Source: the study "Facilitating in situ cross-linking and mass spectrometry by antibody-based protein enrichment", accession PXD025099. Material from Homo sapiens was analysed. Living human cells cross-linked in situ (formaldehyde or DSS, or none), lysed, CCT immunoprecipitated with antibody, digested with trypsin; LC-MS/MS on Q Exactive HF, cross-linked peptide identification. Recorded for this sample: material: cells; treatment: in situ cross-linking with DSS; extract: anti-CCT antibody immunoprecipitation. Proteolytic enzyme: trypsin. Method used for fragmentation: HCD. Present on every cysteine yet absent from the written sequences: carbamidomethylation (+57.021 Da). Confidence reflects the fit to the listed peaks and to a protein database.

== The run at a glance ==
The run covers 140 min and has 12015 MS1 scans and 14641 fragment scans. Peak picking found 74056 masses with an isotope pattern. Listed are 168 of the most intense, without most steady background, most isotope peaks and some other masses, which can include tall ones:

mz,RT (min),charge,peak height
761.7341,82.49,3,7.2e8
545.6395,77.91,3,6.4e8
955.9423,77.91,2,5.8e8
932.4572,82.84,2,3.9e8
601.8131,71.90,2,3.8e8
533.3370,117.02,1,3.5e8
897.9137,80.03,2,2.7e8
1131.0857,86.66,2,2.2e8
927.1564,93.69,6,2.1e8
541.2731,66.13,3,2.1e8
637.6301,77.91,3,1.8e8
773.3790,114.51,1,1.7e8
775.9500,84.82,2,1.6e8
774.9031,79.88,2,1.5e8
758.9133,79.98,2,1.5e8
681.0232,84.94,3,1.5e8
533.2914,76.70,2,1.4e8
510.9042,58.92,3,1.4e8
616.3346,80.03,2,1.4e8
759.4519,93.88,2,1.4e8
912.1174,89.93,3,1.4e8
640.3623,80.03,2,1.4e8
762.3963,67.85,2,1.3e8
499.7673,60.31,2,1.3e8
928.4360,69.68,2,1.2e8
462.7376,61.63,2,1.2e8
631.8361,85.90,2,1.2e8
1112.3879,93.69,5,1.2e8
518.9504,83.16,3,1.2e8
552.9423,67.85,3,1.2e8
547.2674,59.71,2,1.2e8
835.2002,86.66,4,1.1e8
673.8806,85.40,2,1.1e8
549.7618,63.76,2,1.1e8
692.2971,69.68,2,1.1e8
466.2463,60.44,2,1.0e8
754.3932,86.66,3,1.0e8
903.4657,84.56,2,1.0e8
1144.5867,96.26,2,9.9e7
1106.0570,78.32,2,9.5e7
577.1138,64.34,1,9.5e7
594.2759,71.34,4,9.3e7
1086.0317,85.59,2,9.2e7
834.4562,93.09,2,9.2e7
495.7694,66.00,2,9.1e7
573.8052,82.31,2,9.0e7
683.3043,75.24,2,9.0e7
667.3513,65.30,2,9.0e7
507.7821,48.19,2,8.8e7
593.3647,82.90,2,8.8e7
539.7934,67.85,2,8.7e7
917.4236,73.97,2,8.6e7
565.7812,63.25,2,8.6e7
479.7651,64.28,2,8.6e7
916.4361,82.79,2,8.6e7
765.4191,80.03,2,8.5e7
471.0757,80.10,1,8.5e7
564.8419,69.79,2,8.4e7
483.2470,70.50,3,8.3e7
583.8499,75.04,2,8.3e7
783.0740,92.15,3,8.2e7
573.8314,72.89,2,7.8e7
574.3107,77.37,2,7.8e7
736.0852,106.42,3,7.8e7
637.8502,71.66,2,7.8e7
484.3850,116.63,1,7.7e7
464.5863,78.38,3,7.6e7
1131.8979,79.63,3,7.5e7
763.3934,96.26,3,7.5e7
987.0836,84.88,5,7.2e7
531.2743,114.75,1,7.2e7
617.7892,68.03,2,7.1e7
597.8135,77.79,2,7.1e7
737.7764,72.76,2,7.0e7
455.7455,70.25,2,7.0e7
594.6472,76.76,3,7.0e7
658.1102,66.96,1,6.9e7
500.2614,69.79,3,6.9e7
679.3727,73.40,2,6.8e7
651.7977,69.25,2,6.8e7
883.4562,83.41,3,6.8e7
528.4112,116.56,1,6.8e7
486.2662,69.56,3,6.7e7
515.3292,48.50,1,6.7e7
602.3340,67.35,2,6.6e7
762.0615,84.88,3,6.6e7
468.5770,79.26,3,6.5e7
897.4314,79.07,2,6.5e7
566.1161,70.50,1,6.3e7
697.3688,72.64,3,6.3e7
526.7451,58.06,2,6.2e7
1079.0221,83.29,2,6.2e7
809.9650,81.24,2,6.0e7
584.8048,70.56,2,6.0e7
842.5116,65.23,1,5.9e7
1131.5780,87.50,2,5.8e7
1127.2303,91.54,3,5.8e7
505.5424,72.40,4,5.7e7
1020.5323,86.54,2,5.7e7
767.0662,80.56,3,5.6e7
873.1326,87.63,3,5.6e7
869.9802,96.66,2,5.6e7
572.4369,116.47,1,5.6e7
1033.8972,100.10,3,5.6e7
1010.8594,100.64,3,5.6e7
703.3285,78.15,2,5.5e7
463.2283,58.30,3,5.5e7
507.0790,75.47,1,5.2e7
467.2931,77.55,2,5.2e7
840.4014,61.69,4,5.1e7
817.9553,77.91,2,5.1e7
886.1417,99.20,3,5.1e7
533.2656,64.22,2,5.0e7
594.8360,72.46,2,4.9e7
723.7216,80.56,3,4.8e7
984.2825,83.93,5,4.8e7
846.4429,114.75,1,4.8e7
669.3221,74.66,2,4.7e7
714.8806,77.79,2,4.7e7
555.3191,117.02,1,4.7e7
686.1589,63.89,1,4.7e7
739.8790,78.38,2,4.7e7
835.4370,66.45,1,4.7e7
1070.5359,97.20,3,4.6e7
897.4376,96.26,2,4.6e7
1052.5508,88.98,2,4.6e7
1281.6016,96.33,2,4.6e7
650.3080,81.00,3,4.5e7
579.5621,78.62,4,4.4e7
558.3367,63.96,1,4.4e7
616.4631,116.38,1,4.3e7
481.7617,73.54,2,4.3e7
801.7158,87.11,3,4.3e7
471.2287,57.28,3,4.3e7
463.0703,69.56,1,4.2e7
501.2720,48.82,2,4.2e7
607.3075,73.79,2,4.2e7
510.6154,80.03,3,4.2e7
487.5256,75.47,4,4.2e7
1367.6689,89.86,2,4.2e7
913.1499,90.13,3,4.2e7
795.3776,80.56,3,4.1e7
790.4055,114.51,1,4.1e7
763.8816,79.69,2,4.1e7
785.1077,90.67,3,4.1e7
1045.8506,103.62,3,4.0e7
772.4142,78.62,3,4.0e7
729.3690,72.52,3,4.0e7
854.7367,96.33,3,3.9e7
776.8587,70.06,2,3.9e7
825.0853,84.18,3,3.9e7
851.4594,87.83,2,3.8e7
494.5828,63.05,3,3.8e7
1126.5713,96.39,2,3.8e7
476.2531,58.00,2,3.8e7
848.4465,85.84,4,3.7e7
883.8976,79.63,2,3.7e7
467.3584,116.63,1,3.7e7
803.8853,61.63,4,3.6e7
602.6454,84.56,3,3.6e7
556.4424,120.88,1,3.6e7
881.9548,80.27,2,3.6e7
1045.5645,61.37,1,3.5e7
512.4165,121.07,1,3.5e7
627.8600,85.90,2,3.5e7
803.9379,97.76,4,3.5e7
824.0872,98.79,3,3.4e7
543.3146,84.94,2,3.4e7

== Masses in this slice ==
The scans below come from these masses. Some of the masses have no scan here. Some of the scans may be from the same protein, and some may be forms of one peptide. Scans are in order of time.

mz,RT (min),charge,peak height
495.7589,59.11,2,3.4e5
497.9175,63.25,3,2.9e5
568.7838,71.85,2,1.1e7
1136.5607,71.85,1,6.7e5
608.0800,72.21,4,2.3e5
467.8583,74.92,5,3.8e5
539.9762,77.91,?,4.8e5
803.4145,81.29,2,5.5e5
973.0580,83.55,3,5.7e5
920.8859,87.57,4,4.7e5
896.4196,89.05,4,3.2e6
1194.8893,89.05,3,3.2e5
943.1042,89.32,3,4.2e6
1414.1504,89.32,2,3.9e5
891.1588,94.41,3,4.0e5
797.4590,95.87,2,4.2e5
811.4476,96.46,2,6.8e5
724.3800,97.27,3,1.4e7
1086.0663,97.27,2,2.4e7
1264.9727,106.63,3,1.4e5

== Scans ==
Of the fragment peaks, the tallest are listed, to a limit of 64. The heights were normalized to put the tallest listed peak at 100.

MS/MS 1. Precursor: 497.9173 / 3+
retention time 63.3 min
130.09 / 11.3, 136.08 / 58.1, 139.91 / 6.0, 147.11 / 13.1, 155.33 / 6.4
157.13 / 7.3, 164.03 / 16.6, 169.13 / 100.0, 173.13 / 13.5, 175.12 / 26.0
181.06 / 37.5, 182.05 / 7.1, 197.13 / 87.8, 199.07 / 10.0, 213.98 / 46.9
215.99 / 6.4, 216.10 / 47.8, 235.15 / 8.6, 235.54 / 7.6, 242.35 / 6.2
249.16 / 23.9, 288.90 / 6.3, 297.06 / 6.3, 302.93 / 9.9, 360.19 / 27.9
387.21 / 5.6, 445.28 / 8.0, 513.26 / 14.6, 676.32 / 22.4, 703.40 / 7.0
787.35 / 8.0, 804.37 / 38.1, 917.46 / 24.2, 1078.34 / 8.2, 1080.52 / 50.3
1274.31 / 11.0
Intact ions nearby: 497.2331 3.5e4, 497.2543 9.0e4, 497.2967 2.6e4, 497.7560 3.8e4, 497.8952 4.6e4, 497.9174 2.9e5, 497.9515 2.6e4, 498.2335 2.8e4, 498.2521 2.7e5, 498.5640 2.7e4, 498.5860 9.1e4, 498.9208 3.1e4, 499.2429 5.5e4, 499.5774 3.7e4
Suggested sequence: SQPVYIQYSNHR
Confidence: 0.99
Runners-up: none close
Labelled peaks: 136.08 is immonium Y | 1080.52 is y(8) | 216.10 is b(2) | 804.37 is y(6) | 360.19 is internal PVY | 175.12 is y(1) | 917.46 is y(7) | 676.32 is y(5) | 513.26 is y(4) | 199.07 is b(2)-NH3 | 787.35 is y(6)-NH3

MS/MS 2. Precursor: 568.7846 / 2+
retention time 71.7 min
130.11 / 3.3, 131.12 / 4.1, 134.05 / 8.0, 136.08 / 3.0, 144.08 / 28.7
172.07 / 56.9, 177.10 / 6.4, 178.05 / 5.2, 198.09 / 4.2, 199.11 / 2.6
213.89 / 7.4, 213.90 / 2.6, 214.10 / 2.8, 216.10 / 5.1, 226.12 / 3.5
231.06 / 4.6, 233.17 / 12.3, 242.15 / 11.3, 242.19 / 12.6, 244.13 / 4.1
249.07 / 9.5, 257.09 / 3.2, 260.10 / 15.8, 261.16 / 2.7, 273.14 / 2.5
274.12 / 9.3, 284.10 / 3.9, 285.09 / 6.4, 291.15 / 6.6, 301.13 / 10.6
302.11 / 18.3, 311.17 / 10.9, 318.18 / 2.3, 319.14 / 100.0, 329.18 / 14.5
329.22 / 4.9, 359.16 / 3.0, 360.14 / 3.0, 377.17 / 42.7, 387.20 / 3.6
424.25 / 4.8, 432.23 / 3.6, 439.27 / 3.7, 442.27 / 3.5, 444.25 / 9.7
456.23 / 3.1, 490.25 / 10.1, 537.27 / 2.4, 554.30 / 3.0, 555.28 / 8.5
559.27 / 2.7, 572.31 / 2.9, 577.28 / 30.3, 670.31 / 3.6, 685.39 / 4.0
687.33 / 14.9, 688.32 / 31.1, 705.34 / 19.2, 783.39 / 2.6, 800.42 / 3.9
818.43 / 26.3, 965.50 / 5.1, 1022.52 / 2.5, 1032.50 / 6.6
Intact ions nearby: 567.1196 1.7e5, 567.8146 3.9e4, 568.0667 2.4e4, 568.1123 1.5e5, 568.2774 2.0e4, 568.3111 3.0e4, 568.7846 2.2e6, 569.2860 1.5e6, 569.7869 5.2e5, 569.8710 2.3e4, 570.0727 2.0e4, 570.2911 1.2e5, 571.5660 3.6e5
Suggested sequence: FLEDSLLNW
Confidence: 0.90
Runners-up: none close
Labelled peaks: 319.14 is y(2) | 818.43 is b(7) | 705.34 is b(6) | 302.11 is y(2)-NH3 | 687.33 is b(6)-H2O | 233.17 is a(2) | 301.13 is y(2)-H2O | 800.42 is b(7)-H2O | 432.23 is y(3) | 261.16 is b(2)

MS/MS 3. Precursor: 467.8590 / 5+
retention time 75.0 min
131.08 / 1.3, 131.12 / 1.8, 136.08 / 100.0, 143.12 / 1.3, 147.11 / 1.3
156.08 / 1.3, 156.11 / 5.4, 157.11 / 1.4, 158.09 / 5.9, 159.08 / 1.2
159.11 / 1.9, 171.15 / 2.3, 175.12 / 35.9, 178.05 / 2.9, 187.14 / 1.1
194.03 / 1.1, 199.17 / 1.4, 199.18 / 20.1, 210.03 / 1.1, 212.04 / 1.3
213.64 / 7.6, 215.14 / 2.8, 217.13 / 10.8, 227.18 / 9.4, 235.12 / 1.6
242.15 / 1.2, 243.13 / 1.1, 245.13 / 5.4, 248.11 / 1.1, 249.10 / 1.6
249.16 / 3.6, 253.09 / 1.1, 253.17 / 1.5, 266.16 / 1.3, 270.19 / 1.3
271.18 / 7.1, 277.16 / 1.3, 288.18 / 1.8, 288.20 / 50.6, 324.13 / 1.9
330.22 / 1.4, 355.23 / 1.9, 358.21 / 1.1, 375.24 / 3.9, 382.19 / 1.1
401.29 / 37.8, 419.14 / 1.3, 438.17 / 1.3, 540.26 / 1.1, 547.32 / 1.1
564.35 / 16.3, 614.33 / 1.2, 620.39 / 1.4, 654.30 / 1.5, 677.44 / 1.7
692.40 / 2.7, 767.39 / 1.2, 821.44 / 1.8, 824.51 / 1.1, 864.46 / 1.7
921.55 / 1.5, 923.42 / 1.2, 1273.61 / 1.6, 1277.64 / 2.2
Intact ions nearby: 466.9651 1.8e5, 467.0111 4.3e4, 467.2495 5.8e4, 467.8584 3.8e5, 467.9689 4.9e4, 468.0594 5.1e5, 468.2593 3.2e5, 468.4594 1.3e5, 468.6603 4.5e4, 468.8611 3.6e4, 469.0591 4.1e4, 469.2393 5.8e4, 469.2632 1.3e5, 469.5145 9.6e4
Suggested sequence: ILQHKDELNADHPFIYIIR
Confidence: 0.99
Runners-up: none close
Labelled peaks: 136.08 is immonium Y | 288.20 is y(2) | 401.29 is y(3) | 175.12 is y(1) | 199.18 is a(2) | 564.35 is y(4) | 217.13 is internal PF-CO | 227.18 is b(2) | 271.18 is y(2)-NH3 | 158.09 is y(1)-NH3 | 245.13 is internal PF | 249.16 is internal IY-CO | 215.14 is internal EL-CO | 1277.64 is b(11) | 355.23 is b(3) | 324.13 is internal ADH | 677.44 is y(5) | 864.46 is b(7) | 235.12 is internal HP | 921.55 is y(7) | 157.11 is y(1)-H2O | 620.39 is b(5) | 266.16 is internal HK | 270.19 is y(2)-H2O | 277.16 is internal IY | 438.17 is internal NADH | 242.15 is internal LQ | 614.33 is y(10)-NH3++ | 824.51 is y(6) | 382.19 is internal HPF | 253.09 is internal DH | 358.21 is internal PFI | 243.13 is internal EL | 547.32 is y(4)-NH3

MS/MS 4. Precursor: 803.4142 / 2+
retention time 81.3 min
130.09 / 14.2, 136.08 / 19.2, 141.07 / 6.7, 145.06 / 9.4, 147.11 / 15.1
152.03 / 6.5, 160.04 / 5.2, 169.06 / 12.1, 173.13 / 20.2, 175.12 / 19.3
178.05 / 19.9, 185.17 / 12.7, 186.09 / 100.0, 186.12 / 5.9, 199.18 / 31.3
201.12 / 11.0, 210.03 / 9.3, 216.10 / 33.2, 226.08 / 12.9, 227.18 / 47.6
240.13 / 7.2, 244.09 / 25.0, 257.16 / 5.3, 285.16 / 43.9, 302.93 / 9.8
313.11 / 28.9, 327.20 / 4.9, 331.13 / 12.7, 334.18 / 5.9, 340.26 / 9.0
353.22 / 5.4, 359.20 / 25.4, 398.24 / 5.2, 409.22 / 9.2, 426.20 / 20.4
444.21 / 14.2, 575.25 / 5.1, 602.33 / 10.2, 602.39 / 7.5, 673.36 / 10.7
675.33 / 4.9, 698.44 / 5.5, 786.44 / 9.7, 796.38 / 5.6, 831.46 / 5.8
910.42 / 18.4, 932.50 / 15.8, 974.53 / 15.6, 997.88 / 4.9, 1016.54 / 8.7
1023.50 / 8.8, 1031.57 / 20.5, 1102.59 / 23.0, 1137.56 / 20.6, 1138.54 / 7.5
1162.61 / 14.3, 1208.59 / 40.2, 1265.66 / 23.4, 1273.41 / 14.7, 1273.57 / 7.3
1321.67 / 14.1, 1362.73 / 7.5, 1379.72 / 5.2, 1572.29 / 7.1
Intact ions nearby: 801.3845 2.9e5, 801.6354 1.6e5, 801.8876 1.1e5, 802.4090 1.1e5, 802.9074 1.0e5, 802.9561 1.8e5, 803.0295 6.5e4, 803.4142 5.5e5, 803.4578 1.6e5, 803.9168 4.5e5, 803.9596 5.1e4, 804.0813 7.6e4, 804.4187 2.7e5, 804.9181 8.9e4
Suggested sequence: ANVIANINNCLSFR
Confidence: 0.99
Runners-up: none close
Labelled peaks: 186.09 is b(2) | 285.16 is b(3) | 1208.59 is y(10) | 1137.56 is y(9) | 175.12 is y(1) | 910.42 is y(7) | 1321.67 is y(11) | 169.06 is b(2)-NH3 | 409.22 is y(3) | 1023.50 is y(8) | 796.38 is y(6) | 257.16 is a(3) | 398.24 is b(4) | 327.20 is internal NVI

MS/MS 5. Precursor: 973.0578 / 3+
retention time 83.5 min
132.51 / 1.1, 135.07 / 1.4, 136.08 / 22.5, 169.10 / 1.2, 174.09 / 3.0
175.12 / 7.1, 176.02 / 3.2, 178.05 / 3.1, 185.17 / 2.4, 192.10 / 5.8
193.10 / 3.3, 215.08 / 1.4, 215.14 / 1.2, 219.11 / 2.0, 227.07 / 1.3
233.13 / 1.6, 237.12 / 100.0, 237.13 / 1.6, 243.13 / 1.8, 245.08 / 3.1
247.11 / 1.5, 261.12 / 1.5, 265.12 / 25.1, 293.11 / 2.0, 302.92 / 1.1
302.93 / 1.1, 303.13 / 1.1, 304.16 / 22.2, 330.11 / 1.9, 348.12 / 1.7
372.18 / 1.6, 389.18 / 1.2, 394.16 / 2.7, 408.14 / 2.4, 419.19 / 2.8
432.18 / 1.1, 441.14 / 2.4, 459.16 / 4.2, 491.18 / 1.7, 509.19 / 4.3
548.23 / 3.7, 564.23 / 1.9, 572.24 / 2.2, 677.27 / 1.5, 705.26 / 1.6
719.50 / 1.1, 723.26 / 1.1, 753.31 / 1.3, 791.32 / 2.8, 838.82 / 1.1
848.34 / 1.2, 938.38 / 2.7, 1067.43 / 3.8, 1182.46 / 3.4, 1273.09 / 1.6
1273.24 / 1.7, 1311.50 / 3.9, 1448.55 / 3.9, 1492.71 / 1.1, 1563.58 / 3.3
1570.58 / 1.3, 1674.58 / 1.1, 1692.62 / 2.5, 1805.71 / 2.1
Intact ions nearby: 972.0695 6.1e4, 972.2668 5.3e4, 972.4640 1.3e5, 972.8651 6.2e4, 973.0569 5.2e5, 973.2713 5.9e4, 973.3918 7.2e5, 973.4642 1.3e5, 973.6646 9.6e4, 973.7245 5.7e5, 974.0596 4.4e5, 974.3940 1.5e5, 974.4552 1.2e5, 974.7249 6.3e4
Suggested sequence: TYEDMTLEELEDHEDEFNEEDER
Confidence: 0.99
Runners-up: none close
Labelled peaks: 237.12 is a(2) | 265.12 is b(2) | 136.08 is immonium Y | 304.16 is y(2) | 175.12 is y(1) | 509.19 is b(4) | 1448.55 is y(11) | 1311.50 is y(10) | 1067.43 is y(8) | 548.23 is y(4) | 1182.46 is y(9) | 1563.58 is y(12) | 245.08 is internal ED | 791.32 is y(6) | 419.19 is y(3) | 394.16 is b(3) | 938.38 is y(7) | 1692.62 is y(13) | 408.14 is internal YED | 1805.71 is y(14) | 293.11 is internal YE | 330.11 is internal DMT-H2O | 243.13 is internal LE | 491.18 is b(4)-H2O | 348.12 is internal DMT | 372.18 is internal LEE | 677.27 is y(5) | 247.11 is b(2)-H2O | 227.07 is internal ED-H2O | 215.14 is internal TL | 723.26 is b(6)-H2O

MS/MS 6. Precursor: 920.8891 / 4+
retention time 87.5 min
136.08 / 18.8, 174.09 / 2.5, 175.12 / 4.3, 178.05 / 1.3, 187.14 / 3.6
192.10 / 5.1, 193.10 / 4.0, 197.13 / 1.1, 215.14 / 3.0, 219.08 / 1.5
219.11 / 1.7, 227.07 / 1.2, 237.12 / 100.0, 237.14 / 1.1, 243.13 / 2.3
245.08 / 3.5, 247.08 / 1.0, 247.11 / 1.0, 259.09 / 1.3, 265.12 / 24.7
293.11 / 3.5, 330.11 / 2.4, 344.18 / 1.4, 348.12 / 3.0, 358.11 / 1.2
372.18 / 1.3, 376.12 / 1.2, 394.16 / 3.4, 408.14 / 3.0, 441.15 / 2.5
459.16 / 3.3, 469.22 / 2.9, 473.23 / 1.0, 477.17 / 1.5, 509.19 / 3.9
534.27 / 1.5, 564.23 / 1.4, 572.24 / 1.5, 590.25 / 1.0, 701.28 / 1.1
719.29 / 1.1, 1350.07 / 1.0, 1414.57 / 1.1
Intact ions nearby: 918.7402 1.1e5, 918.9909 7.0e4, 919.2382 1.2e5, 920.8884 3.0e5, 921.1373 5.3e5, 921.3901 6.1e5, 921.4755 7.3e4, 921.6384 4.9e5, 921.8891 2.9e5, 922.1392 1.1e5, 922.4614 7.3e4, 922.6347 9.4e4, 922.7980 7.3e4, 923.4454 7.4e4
Against scan 5, the neutral mass is about 763.38 Da heavier. The peaks in common include that scan's b(2), b(3), b(4) and y(1).
Suggested sequence: TYEDMTLEELEDHEDEFNEEDERAIEMYR
Confidence: 0.60
Runners-up: none close
Labelled peaks: 237.12 is a(2) | 265.12 is b(2) | 136.08 is immonium Y | 175.12 is y(1) | 509.19 is b(4) | 187.14 is internal TL-CO | 293.11 is internal YE | 245.08 is internal ED | 394.16 is b(3) | 408.14 is internal YED | 215.14 is internal TL | 348.12 is internal DMT | 469.22 is y(3) | 330.11 is internal DMT-H2O | 243.13 is internal LE | 534.27 is y(8)++ | 477.17 is internal EDMT | 219.08 is internal DM-CO | 344.18 is internal TLE | 372.18 is internal LEE | 259.09 is internal EE | 376.12 is internal EDM | 227.07 is internal ED-H2O | 358.11 is internal EDM-H2O | 197.13 is internal TL-H2O | 247.08 is internal DM | 247.11 is b(2)-H2O | 473.23 is internal TLEE

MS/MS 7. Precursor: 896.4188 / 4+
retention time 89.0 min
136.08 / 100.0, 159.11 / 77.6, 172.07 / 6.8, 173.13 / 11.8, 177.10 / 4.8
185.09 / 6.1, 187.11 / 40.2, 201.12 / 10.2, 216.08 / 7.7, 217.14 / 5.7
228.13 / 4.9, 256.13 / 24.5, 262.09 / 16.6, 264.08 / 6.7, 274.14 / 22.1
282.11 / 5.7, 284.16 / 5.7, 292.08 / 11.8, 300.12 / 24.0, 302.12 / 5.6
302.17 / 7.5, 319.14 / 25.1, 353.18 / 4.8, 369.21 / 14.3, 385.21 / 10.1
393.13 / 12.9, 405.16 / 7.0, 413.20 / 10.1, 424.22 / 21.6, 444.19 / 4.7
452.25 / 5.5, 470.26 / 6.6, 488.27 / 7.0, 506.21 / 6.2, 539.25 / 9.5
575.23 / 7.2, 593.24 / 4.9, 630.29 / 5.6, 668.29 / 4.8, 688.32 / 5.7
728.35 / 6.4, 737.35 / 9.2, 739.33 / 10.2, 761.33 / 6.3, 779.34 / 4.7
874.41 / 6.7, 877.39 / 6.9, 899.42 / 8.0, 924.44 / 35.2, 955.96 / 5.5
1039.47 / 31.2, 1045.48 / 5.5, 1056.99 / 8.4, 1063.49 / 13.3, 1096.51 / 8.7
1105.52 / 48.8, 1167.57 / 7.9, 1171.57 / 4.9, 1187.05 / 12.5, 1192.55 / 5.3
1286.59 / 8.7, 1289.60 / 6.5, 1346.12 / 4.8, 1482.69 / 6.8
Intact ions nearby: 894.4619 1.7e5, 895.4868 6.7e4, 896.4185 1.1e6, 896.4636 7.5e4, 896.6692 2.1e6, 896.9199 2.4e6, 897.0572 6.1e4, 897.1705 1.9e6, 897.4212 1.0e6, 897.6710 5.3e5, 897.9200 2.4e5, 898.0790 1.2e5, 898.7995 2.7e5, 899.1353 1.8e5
Suggested sequence: SVSLTCMINGFYPSDISVEWEKN[+0.9840]GKAEDNYK
Confidence: 0.99
Runners-up: none close
Labelled peaks: 136.08 is immonium Y | 159.11 is a(2) | 1105.52 is y(19)++ | 187.11 is b(2) | 924.44 is y(8) | 1039.47 is y(9) | 319.14 is internal NGF | 256.13 is b(3)-H2O | 300.12 is internal PSD | 274.14 is b(3) | 424.22 is y(3) | 262.09 is internal TC | 369.21 is b(4)-H2O | 1063.49 is b(10) | 393.13 is internal TCM | 1187.05 is y(20)++ | 173.13 is internal SL-CO | 292.08 is internal CM | 201.12 is internal SL | 739.33 is y(6) | 413.20 is internal PSDI | 539.25 is y(4) | 737.35 is y(19)+++ | 1096.51 is y(19)-H2O++ | 1056.99 is y(18)++ | 899.42 is y(15)++ | 1167.57 is y(10) | 302.17 is internal SLT | 405.16 is internal CMI | 488.27 is b(5) | 1482.69 is y(12) | 172.07 is internal NG | 264.08 is internal CM-CO | 874.41 is b(8)-H2O | 470.26 is b(5)-H2O | 761.33 is b(7)-H2O | 506.21 is internal LTCM | 185.09 is internal PS | 284.16 is internal SLT-H2O | 282.11 is internal PSD-H2O | 630.29 is b(6)-H2O | 955.96 is y(16)++ | 1045.48 is b(10)-H2O | 1192.55 is b(11)-H2O | 228.13 is internal IN | 668.29 is y(5) | 1346.12 is y(23)++ | 779.34 is b(7)

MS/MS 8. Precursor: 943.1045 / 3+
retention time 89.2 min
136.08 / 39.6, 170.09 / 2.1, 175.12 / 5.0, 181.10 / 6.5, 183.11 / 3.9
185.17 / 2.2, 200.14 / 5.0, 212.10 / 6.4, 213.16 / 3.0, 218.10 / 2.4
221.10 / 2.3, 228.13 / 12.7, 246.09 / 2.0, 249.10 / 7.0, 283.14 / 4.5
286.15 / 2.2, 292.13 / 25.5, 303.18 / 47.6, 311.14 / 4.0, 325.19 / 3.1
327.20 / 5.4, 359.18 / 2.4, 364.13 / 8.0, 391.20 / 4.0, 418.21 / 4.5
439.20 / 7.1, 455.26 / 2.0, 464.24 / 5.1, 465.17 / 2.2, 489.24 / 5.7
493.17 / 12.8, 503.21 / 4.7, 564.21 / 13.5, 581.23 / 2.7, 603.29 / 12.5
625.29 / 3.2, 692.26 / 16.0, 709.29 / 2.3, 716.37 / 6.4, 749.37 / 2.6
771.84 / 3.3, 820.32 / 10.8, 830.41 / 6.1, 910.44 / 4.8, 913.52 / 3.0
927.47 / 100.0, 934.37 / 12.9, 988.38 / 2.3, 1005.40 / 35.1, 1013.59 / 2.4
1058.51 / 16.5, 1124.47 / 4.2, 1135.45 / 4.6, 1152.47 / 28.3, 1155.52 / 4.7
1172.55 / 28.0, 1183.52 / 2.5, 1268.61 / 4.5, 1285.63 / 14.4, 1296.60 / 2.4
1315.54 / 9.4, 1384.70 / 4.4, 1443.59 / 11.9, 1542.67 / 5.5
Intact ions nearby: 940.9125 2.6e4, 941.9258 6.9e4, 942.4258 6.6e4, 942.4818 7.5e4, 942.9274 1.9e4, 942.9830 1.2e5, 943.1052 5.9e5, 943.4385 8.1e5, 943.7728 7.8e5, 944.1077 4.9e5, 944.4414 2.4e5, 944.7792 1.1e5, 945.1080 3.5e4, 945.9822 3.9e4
Suggested sequence: LECSGTVSAYCSLNLPGSTDPPTSASR
Confidence: 0.60
Runners-up: none close
Labelled peaks: 136.08 is immonium Y | 1172.55 is y(12) | 1285.63 is y(13) | 1315.54 is b(12) | 830.41 is y(8) | 1542.67 is b(14) | 175.12 is y(1) | 1155.52 is y(12)-NH3 | 1268.61 is y(13)-NH3

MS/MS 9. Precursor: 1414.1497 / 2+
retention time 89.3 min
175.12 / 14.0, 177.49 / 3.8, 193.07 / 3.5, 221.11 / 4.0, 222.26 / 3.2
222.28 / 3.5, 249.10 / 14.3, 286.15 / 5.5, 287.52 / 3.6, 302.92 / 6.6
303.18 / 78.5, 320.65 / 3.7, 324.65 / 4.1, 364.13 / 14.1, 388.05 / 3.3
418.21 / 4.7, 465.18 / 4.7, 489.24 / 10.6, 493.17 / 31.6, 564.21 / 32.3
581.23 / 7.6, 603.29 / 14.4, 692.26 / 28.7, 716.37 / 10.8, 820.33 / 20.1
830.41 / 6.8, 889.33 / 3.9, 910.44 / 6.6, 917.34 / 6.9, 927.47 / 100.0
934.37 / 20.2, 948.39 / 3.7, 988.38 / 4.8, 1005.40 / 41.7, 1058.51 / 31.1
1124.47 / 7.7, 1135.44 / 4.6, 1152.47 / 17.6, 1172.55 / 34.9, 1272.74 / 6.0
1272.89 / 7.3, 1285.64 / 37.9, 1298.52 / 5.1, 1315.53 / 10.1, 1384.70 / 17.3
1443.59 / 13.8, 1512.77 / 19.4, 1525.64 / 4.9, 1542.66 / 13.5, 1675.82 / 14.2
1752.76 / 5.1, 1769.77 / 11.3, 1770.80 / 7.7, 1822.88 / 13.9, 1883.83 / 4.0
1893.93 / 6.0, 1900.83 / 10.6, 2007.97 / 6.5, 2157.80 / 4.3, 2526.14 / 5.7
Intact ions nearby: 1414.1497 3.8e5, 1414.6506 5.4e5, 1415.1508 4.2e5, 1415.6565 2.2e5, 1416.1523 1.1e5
Suggested sequence: LECSGTVSAYCSLNLPGSTDPPTSASR
Confidence: 0.60
Runners-up: none close
Labelled peaks: 1285.64 is y(13) | 1172.55 is y(12) | 1512.77 is y(15) | 175.12 is y(1) | 1542.66 is b(14) | 1315.53 is b(12) | 830.41 is y(8) | 1525.64 is b(14)-NH3

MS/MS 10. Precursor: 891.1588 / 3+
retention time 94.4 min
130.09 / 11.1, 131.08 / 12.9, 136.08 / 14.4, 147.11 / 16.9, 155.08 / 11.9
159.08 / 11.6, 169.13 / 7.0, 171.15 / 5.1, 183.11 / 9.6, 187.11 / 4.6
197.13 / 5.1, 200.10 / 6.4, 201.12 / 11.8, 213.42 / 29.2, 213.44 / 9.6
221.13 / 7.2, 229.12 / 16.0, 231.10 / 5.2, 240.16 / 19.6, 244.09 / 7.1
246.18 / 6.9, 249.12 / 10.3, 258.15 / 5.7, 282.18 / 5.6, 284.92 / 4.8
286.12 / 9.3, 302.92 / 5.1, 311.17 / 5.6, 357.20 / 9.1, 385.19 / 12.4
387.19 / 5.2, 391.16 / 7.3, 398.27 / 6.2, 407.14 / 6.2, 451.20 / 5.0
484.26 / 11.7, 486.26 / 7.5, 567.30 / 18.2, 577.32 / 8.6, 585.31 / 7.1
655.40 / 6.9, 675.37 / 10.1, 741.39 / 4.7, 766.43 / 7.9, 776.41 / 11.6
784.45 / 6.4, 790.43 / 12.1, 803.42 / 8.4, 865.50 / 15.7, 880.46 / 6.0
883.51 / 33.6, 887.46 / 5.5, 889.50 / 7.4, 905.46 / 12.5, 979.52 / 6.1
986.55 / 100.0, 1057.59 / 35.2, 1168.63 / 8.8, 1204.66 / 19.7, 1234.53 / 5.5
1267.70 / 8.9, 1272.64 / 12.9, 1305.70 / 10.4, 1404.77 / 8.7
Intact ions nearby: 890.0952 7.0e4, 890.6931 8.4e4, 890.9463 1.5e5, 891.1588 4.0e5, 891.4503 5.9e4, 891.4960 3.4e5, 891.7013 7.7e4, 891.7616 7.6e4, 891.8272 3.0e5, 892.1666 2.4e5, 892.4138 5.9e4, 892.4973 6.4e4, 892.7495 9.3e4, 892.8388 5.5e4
Suggested sequence: RVETGVLKPGMVVTFAPVNVTTEVK
Confidence: 0.90
Runners-up: none close
Labelled peaks: 986.55 is y(9) | 1057.59 is y(10) | 1204.66 is y(11) | 147.11 is y(1) | 385.19 is internal PGMV | 790.43 is y(7) | 484.26 is internal PGMVV | 130.09 is y(1)-NH3 | 1305.70 is y(12) | 286.12 is internal PGM | 1267.70 is b(12) | 1168.63 is b(11) | 1404.77 is y(13) | 577.32 is y(5) | 486.26 is b(4) | 889.50 is y(8) | 585.31 is internal PGMVVT | 246.18 is y(2) | 258.15 is internal TGV | 311.17 is internal PVN | 387.19 is internal VETG

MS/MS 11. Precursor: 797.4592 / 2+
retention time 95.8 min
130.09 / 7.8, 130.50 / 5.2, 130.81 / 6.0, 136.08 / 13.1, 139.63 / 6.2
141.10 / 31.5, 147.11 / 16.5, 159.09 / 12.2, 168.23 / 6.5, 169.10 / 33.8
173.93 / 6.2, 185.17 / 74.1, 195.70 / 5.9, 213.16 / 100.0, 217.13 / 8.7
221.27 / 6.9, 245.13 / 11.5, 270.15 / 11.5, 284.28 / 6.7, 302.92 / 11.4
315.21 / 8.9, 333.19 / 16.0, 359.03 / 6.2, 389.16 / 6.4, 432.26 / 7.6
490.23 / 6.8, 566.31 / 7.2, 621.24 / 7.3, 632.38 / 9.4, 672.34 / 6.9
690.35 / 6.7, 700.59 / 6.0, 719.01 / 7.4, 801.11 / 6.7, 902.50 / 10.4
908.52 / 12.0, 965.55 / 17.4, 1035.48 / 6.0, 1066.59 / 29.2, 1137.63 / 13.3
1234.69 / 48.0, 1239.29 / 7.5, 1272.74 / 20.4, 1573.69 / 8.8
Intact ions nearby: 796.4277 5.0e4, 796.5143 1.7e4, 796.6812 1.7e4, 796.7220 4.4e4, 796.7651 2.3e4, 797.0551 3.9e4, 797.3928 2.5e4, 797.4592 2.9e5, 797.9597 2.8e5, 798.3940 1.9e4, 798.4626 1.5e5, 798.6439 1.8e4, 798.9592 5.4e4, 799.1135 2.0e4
Suggested sequence: VLFPATGYLSIVWK
Confidence: 0.99
Runners-up: none close
Labelled peaks: 213.16 is b(2) | 185.17 is a(2) | 1234.69 is y(11) | 169.10 is internal PA | 141.10 is internal PA-CO | 1066.59 is y(9) | 965.55 is y(8) | 147.11 is y(1) | 333.19 is y(2) | 1137.63 is y(10) | 136.08 is immonium Y | 159.09 is immonium W | 908.52 is y(7) | 245.13 is internal FP | 270.15 is internal PAT | 632.38 is y(5) | 217.13 is internal FP-CO | 130.09 is y(1)-NH3 | 432.26 is y(3) | 490.23 is internal PATGY

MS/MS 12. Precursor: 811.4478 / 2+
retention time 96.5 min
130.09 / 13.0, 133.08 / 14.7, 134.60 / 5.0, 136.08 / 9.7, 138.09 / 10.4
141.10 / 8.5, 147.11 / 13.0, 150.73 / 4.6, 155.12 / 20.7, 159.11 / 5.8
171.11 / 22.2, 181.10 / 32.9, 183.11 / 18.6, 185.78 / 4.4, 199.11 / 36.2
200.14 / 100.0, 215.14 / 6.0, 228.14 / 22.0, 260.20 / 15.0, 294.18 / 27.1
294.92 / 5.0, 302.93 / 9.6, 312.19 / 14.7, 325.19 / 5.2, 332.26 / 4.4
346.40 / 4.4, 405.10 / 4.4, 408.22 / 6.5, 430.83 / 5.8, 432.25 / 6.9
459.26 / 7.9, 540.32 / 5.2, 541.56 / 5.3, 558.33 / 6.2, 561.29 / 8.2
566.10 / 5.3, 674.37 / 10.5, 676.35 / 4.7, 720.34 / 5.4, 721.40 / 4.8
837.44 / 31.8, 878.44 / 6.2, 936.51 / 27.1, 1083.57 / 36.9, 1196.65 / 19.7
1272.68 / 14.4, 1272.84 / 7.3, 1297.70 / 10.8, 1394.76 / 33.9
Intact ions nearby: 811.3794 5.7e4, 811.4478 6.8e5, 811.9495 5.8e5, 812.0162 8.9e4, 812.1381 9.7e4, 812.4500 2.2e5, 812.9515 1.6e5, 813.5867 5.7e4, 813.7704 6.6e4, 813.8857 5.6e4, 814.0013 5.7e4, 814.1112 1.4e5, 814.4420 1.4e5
Suggested sequence: NLPTIFVYLEGDIK
Confidence: 0.99
Runners-up: none close
Labelled peaks: 200.14 is a(2) | 1083.57 is y(9) | 199.11 is internal PT | 1394.76 is y(12) | 181.10 is internal PT-H2O | 837.44 is y(7) | 294.18 is internal LPT-H2O | 936.51 is y(8) | 171.11 is internal PT-CO | 228.14 is b(2) | 1196.65 is y(10) | 260.20 is y(2) | 312.19 is internal LPT | 147.11 is y(1) | 130.09 is y(1)-NH3 | 1297.70 is y(11) | 674.37 is y(6) | 136.08 is immonium Y | 561.29 is y(5) | 459.26 is internal PTIF | 432.25 is y(4) | 408.22 is b(4)-H2O | 558.33 is internal PTIFV | 215.14 is internal TI | 325.19 is b(3) | 721.40 is internal PTIFVY

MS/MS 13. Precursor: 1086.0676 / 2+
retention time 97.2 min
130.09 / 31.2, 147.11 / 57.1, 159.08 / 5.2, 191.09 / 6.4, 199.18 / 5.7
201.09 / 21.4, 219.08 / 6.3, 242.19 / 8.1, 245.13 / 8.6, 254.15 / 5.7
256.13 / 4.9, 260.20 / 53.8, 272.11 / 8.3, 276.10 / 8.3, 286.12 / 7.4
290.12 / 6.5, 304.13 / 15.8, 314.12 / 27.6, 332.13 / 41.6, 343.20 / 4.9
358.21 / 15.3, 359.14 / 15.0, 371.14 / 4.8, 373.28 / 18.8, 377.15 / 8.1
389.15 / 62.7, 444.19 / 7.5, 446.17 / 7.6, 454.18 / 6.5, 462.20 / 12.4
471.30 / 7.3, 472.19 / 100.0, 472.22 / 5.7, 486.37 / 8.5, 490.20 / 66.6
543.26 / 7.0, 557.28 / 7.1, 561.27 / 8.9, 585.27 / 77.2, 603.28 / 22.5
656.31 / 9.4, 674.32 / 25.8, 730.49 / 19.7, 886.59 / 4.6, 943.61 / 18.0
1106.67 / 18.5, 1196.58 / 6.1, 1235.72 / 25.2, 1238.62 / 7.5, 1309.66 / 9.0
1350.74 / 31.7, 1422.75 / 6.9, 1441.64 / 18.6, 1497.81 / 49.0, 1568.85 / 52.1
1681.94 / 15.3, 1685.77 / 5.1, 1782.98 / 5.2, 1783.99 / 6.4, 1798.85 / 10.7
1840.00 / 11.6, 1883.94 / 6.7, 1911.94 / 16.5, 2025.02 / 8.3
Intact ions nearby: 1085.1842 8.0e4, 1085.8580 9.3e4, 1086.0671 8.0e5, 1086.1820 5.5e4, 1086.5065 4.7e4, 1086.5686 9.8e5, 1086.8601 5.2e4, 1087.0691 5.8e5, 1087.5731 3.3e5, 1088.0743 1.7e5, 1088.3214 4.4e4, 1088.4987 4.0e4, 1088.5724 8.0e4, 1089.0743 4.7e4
Suggested sequence: [+42.0106]-ASMGTLAFDEYGRPFLIIK
Confidence: 0.99
Runners-up: none close
Labelled peaks: 472.19 is b(5)-H2O | 585.27 is b(6)-H2O | 490.20 is b(5) | 389.15 is b(4) | 147.11 is y(1) | 260.20 is y(2) | 1568.85 is y(13) | 1497.81 is y(12) | 332.13 is b(3) | 1350.74 is y(11) | 130.09 is y(1)-NH3 | 314.12 is b(3)-H2O | 674.32 is b(7) | 1235.72 is y(10) | 603.28 is b(6) | 201.09 is b(2) | 730.49 is y(6) | 373.28 is y(3) | 1441.64 is b(13) | 1106.67 is y(9) | 943.61 is y(8) | 1911.94 is b(17) | 304.13 is a(3) | 358.21 is internal PFL | 1681.94 is y(14) | 462.20 is a(5) | 1840.00 is y(16) | 1798.85 is b(16) | 656.31 is b(7)-H2O | 245.13 is internal PF | 486.37 is y(4) | 272.11 is internal MGT-H2O | 276.10 is internal SMG | 2025.02 is b(18) | 242.19 is y(2)-H2O | 377.15 is internal SMGT | 471.30 is internal PFLI | 1883.94 is a(17) | 290.12 is internal MGT | 191.09 is internal SM-CO | 1783.99 is y(15) 13C | 219.08 is internal SM | 159.08 is internal GT | 1782.98 is y(15) | 1685.77 is b(15) | 343.20 is internal GTLA | 371.14 is b(4)-H2O | 886.59 is y(7)

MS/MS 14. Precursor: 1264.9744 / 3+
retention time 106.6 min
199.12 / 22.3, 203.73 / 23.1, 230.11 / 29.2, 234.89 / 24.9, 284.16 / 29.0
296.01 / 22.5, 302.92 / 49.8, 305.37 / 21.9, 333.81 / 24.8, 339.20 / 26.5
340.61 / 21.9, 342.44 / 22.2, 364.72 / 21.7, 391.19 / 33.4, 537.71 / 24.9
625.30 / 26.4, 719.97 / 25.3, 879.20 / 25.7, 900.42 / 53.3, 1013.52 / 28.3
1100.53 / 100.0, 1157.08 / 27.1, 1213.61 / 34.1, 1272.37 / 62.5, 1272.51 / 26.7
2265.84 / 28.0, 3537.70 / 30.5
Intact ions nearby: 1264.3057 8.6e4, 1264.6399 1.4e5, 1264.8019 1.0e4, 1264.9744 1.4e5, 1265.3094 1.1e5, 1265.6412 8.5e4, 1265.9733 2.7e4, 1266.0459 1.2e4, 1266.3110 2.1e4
Suggested sequence: TQSTFEGFAQSPLQIPVSPSSSSTLLSLFQSFSER picked at isotope +2
Confidence: 0.60
Runners-up: none close
Labelled peaks: 1100.53 is y(9) | 900.42 is y(7) | 1213.61 is y(10) | 391.19 is y(3) | 230.11 is b(2) | 284.16 is internal PVS | 1013.52 is y(8) | 339.20 is internal PLQ | 625.30 is y(5)

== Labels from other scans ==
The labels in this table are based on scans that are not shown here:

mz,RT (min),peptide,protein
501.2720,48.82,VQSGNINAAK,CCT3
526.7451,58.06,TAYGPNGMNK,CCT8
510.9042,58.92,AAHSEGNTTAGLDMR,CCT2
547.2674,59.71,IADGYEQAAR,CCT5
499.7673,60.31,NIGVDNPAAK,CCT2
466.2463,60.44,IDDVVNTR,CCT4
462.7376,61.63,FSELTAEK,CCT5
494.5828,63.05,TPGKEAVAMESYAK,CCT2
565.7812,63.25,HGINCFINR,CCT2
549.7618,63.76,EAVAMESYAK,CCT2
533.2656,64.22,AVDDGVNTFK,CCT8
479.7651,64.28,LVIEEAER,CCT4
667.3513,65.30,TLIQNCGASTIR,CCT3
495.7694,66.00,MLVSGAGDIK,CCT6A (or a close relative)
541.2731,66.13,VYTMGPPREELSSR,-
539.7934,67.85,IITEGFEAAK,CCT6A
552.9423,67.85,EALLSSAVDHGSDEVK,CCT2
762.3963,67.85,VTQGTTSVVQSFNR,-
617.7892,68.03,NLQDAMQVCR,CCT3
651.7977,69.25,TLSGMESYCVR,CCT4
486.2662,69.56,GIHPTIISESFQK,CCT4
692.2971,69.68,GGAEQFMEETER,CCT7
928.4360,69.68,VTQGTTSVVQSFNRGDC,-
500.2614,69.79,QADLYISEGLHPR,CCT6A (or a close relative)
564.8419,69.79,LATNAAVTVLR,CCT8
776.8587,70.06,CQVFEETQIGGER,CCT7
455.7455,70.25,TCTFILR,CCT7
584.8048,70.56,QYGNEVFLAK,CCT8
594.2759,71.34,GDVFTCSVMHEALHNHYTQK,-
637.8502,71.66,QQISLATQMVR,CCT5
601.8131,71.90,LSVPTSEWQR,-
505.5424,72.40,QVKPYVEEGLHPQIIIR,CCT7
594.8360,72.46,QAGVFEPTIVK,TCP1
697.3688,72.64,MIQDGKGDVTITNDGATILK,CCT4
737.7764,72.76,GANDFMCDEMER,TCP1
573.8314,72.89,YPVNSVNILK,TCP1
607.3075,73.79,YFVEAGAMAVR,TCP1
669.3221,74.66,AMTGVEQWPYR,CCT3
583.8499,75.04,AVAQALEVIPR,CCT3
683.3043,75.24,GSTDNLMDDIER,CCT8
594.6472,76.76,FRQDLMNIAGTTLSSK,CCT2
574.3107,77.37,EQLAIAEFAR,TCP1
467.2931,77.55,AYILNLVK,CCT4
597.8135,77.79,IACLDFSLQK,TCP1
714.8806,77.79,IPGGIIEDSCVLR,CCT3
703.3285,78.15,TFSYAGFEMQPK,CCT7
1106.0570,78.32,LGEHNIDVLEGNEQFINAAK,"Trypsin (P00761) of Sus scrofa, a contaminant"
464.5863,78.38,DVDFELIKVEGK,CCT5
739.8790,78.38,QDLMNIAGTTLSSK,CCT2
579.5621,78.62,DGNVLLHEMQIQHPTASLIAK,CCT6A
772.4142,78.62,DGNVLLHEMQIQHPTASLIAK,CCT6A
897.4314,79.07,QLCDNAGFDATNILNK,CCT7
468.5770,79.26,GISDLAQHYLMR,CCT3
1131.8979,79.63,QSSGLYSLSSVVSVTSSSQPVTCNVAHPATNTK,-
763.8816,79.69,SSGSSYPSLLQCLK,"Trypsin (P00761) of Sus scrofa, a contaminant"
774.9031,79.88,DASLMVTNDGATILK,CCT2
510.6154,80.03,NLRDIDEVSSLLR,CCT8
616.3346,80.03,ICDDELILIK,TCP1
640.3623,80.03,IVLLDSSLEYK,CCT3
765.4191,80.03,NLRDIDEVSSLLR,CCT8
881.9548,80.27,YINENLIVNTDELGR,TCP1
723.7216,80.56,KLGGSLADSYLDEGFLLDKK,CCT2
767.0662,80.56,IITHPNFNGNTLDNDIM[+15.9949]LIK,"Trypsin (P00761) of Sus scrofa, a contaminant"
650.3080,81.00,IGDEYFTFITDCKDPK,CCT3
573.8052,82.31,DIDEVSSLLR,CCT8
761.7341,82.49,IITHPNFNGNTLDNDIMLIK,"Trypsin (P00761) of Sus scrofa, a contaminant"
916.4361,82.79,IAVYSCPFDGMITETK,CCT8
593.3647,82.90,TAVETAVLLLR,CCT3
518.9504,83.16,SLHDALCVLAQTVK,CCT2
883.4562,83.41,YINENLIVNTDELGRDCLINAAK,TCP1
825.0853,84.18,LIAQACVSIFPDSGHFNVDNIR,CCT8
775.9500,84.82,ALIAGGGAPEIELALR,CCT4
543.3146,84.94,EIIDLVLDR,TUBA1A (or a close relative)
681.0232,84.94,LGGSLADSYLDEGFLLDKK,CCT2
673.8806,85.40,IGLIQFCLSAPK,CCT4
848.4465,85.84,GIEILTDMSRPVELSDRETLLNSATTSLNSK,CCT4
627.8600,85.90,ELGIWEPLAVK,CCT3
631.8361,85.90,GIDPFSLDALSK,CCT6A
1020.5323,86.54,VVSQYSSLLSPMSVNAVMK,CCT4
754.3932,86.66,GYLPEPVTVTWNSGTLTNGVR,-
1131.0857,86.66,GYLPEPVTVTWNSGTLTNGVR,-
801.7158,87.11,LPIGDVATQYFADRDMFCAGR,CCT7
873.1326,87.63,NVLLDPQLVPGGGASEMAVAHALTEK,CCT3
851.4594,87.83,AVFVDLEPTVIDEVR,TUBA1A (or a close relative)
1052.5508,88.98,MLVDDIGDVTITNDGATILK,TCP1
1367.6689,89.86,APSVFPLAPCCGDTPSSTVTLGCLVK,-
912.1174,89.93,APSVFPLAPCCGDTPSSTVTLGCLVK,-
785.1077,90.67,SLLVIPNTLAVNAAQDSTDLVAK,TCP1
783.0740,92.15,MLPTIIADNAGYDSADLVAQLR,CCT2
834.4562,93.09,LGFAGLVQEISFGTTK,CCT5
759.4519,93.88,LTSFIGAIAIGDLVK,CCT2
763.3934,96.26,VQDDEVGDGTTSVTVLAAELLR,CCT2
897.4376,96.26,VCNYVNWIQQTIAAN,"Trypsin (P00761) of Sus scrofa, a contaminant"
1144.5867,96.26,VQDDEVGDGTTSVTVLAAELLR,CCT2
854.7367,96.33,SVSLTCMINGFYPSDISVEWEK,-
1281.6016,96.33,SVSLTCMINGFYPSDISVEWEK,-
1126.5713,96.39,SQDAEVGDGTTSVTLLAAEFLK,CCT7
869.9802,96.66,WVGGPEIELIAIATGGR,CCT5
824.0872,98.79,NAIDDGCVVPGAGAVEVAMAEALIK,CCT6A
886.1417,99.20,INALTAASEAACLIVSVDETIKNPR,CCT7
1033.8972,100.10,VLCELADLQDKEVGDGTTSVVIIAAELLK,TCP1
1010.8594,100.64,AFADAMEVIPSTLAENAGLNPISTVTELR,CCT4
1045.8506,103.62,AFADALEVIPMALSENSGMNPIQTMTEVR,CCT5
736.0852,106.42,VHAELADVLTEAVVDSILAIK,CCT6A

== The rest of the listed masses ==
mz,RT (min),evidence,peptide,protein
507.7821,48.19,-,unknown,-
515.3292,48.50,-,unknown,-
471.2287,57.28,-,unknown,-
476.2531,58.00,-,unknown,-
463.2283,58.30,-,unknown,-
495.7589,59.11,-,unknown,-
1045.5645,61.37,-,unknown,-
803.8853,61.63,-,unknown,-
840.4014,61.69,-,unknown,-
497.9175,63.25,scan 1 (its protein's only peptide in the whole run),SQPVYIQYSNHR,PTBP3 (rests on one peptide)
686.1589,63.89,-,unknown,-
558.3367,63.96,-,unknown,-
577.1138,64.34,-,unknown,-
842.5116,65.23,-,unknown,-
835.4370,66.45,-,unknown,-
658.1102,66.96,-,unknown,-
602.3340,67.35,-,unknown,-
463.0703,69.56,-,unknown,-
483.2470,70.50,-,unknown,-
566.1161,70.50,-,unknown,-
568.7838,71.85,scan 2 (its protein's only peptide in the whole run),FLEDSLLNW,SPX (rests on one peptide)
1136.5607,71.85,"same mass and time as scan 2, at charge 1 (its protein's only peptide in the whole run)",FLEDSLLNW,SPX (rests on one peptide)
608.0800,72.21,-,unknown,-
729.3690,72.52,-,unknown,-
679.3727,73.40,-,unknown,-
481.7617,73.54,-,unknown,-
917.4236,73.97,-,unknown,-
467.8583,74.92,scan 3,ILQHKDELNADHPFIYIIR,SERPINB5
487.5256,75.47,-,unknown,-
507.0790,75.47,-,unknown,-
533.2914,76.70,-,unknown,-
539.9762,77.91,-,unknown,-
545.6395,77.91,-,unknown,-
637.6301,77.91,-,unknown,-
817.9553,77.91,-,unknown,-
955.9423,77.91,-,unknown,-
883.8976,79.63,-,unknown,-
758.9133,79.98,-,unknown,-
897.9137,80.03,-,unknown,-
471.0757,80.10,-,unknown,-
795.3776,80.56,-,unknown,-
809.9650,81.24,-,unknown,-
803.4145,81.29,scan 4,ANVIANINNCLSFR,TNFAIP2
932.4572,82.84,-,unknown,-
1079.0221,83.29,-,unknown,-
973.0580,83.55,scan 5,TYEDMTLEELEDHEDEFNEEDER,PDCL3
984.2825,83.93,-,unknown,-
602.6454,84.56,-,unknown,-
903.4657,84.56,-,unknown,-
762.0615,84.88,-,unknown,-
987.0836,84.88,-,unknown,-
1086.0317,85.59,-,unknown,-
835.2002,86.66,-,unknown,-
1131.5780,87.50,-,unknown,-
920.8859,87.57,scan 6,TYEDMTLEELEDHEDEFNEEDERAIEMYR (uncertain),"PDCL3, if the peptide is right"
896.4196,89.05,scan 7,SVSLTCMINGFYPSDISVEWEKN[+0.9840]GKAEDNYK,-
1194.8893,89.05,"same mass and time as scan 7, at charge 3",SVSLTCMINGFYPSDISVEWEKN[+0.9840]GKAEDNYK,-
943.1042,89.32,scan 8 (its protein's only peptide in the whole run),LECSGTVSAYCSLNLPGSTDPPTSASR (uncertain),"ARGFX, if the peptide is right (rests on one peptide)"
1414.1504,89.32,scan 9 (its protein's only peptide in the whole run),LECSGTVSAYCSLNLPGSTDPPTSASR (uncertain),"ARGFX, if the peptide is right (rests on one peptide)"
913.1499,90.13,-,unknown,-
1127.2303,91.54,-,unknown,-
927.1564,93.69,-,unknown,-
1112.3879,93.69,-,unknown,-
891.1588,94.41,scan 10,RVETGVLKPGMVVTFAPVNVTTEVK,EEF1A1 (or a close relative)
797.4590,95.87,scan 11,VLFPATGYLSIVWK,FASN
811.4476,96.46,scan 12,NLPTIFVYLEGDIK,PDCL3
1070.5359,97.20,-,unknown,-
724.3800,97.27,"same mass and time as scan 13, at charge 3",[+42.0106]-ASMGTLAFDEYGRPFLIIK,CCT5
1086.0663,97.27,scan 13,[+42.0106]-ASMGTLAFDEYGRPFLIIK,CCT5
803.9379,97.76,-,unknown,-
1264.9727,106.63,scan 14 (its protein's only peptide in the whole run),TQSTFEGFAQSPLQIPVSPSSSSTLLSLFQSFSER picked at isotope +2 (uncertain),"MAGEC1, if the peptide is right (rests on one peptide)"
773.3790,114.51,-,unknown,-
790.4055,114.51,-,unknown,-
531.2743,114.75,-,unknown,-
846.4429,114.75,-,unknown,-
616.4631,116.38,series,"probably a PEG-type polymer or detergent, in a series with steps of C2H4O",-
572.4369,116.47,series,"probably a PEG-type polymer or detergent, in a series with steps of C2H4O",-
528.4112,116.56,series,"probably a PEG-type polymer or detergent, in a series with steps of C2H4O",-
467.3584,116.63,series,"probably a PEG-type polymer or detergent, in a series with steps of C2H4O",-
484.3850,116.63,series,"probably a PEG-type polymer or detergent, in a series with steps of C2H4O",-
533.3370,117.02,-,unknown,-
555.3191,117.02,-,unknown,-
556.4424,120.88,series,"probably a PEG-type polymer or detergent, in a series with steps of C2H4O",-
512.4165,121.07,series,"probably a PEG-type polymer or detergent, in a series with steps of C2H4O",-

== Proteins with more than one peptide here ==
- Scans 5 and 12: 2 peptides of Phosducin-like protein 3 (PDCL3, Q9H2J4). These scans cover residues 47-69 and 162-175 of its 239 residues. Scan 6 may belong here too.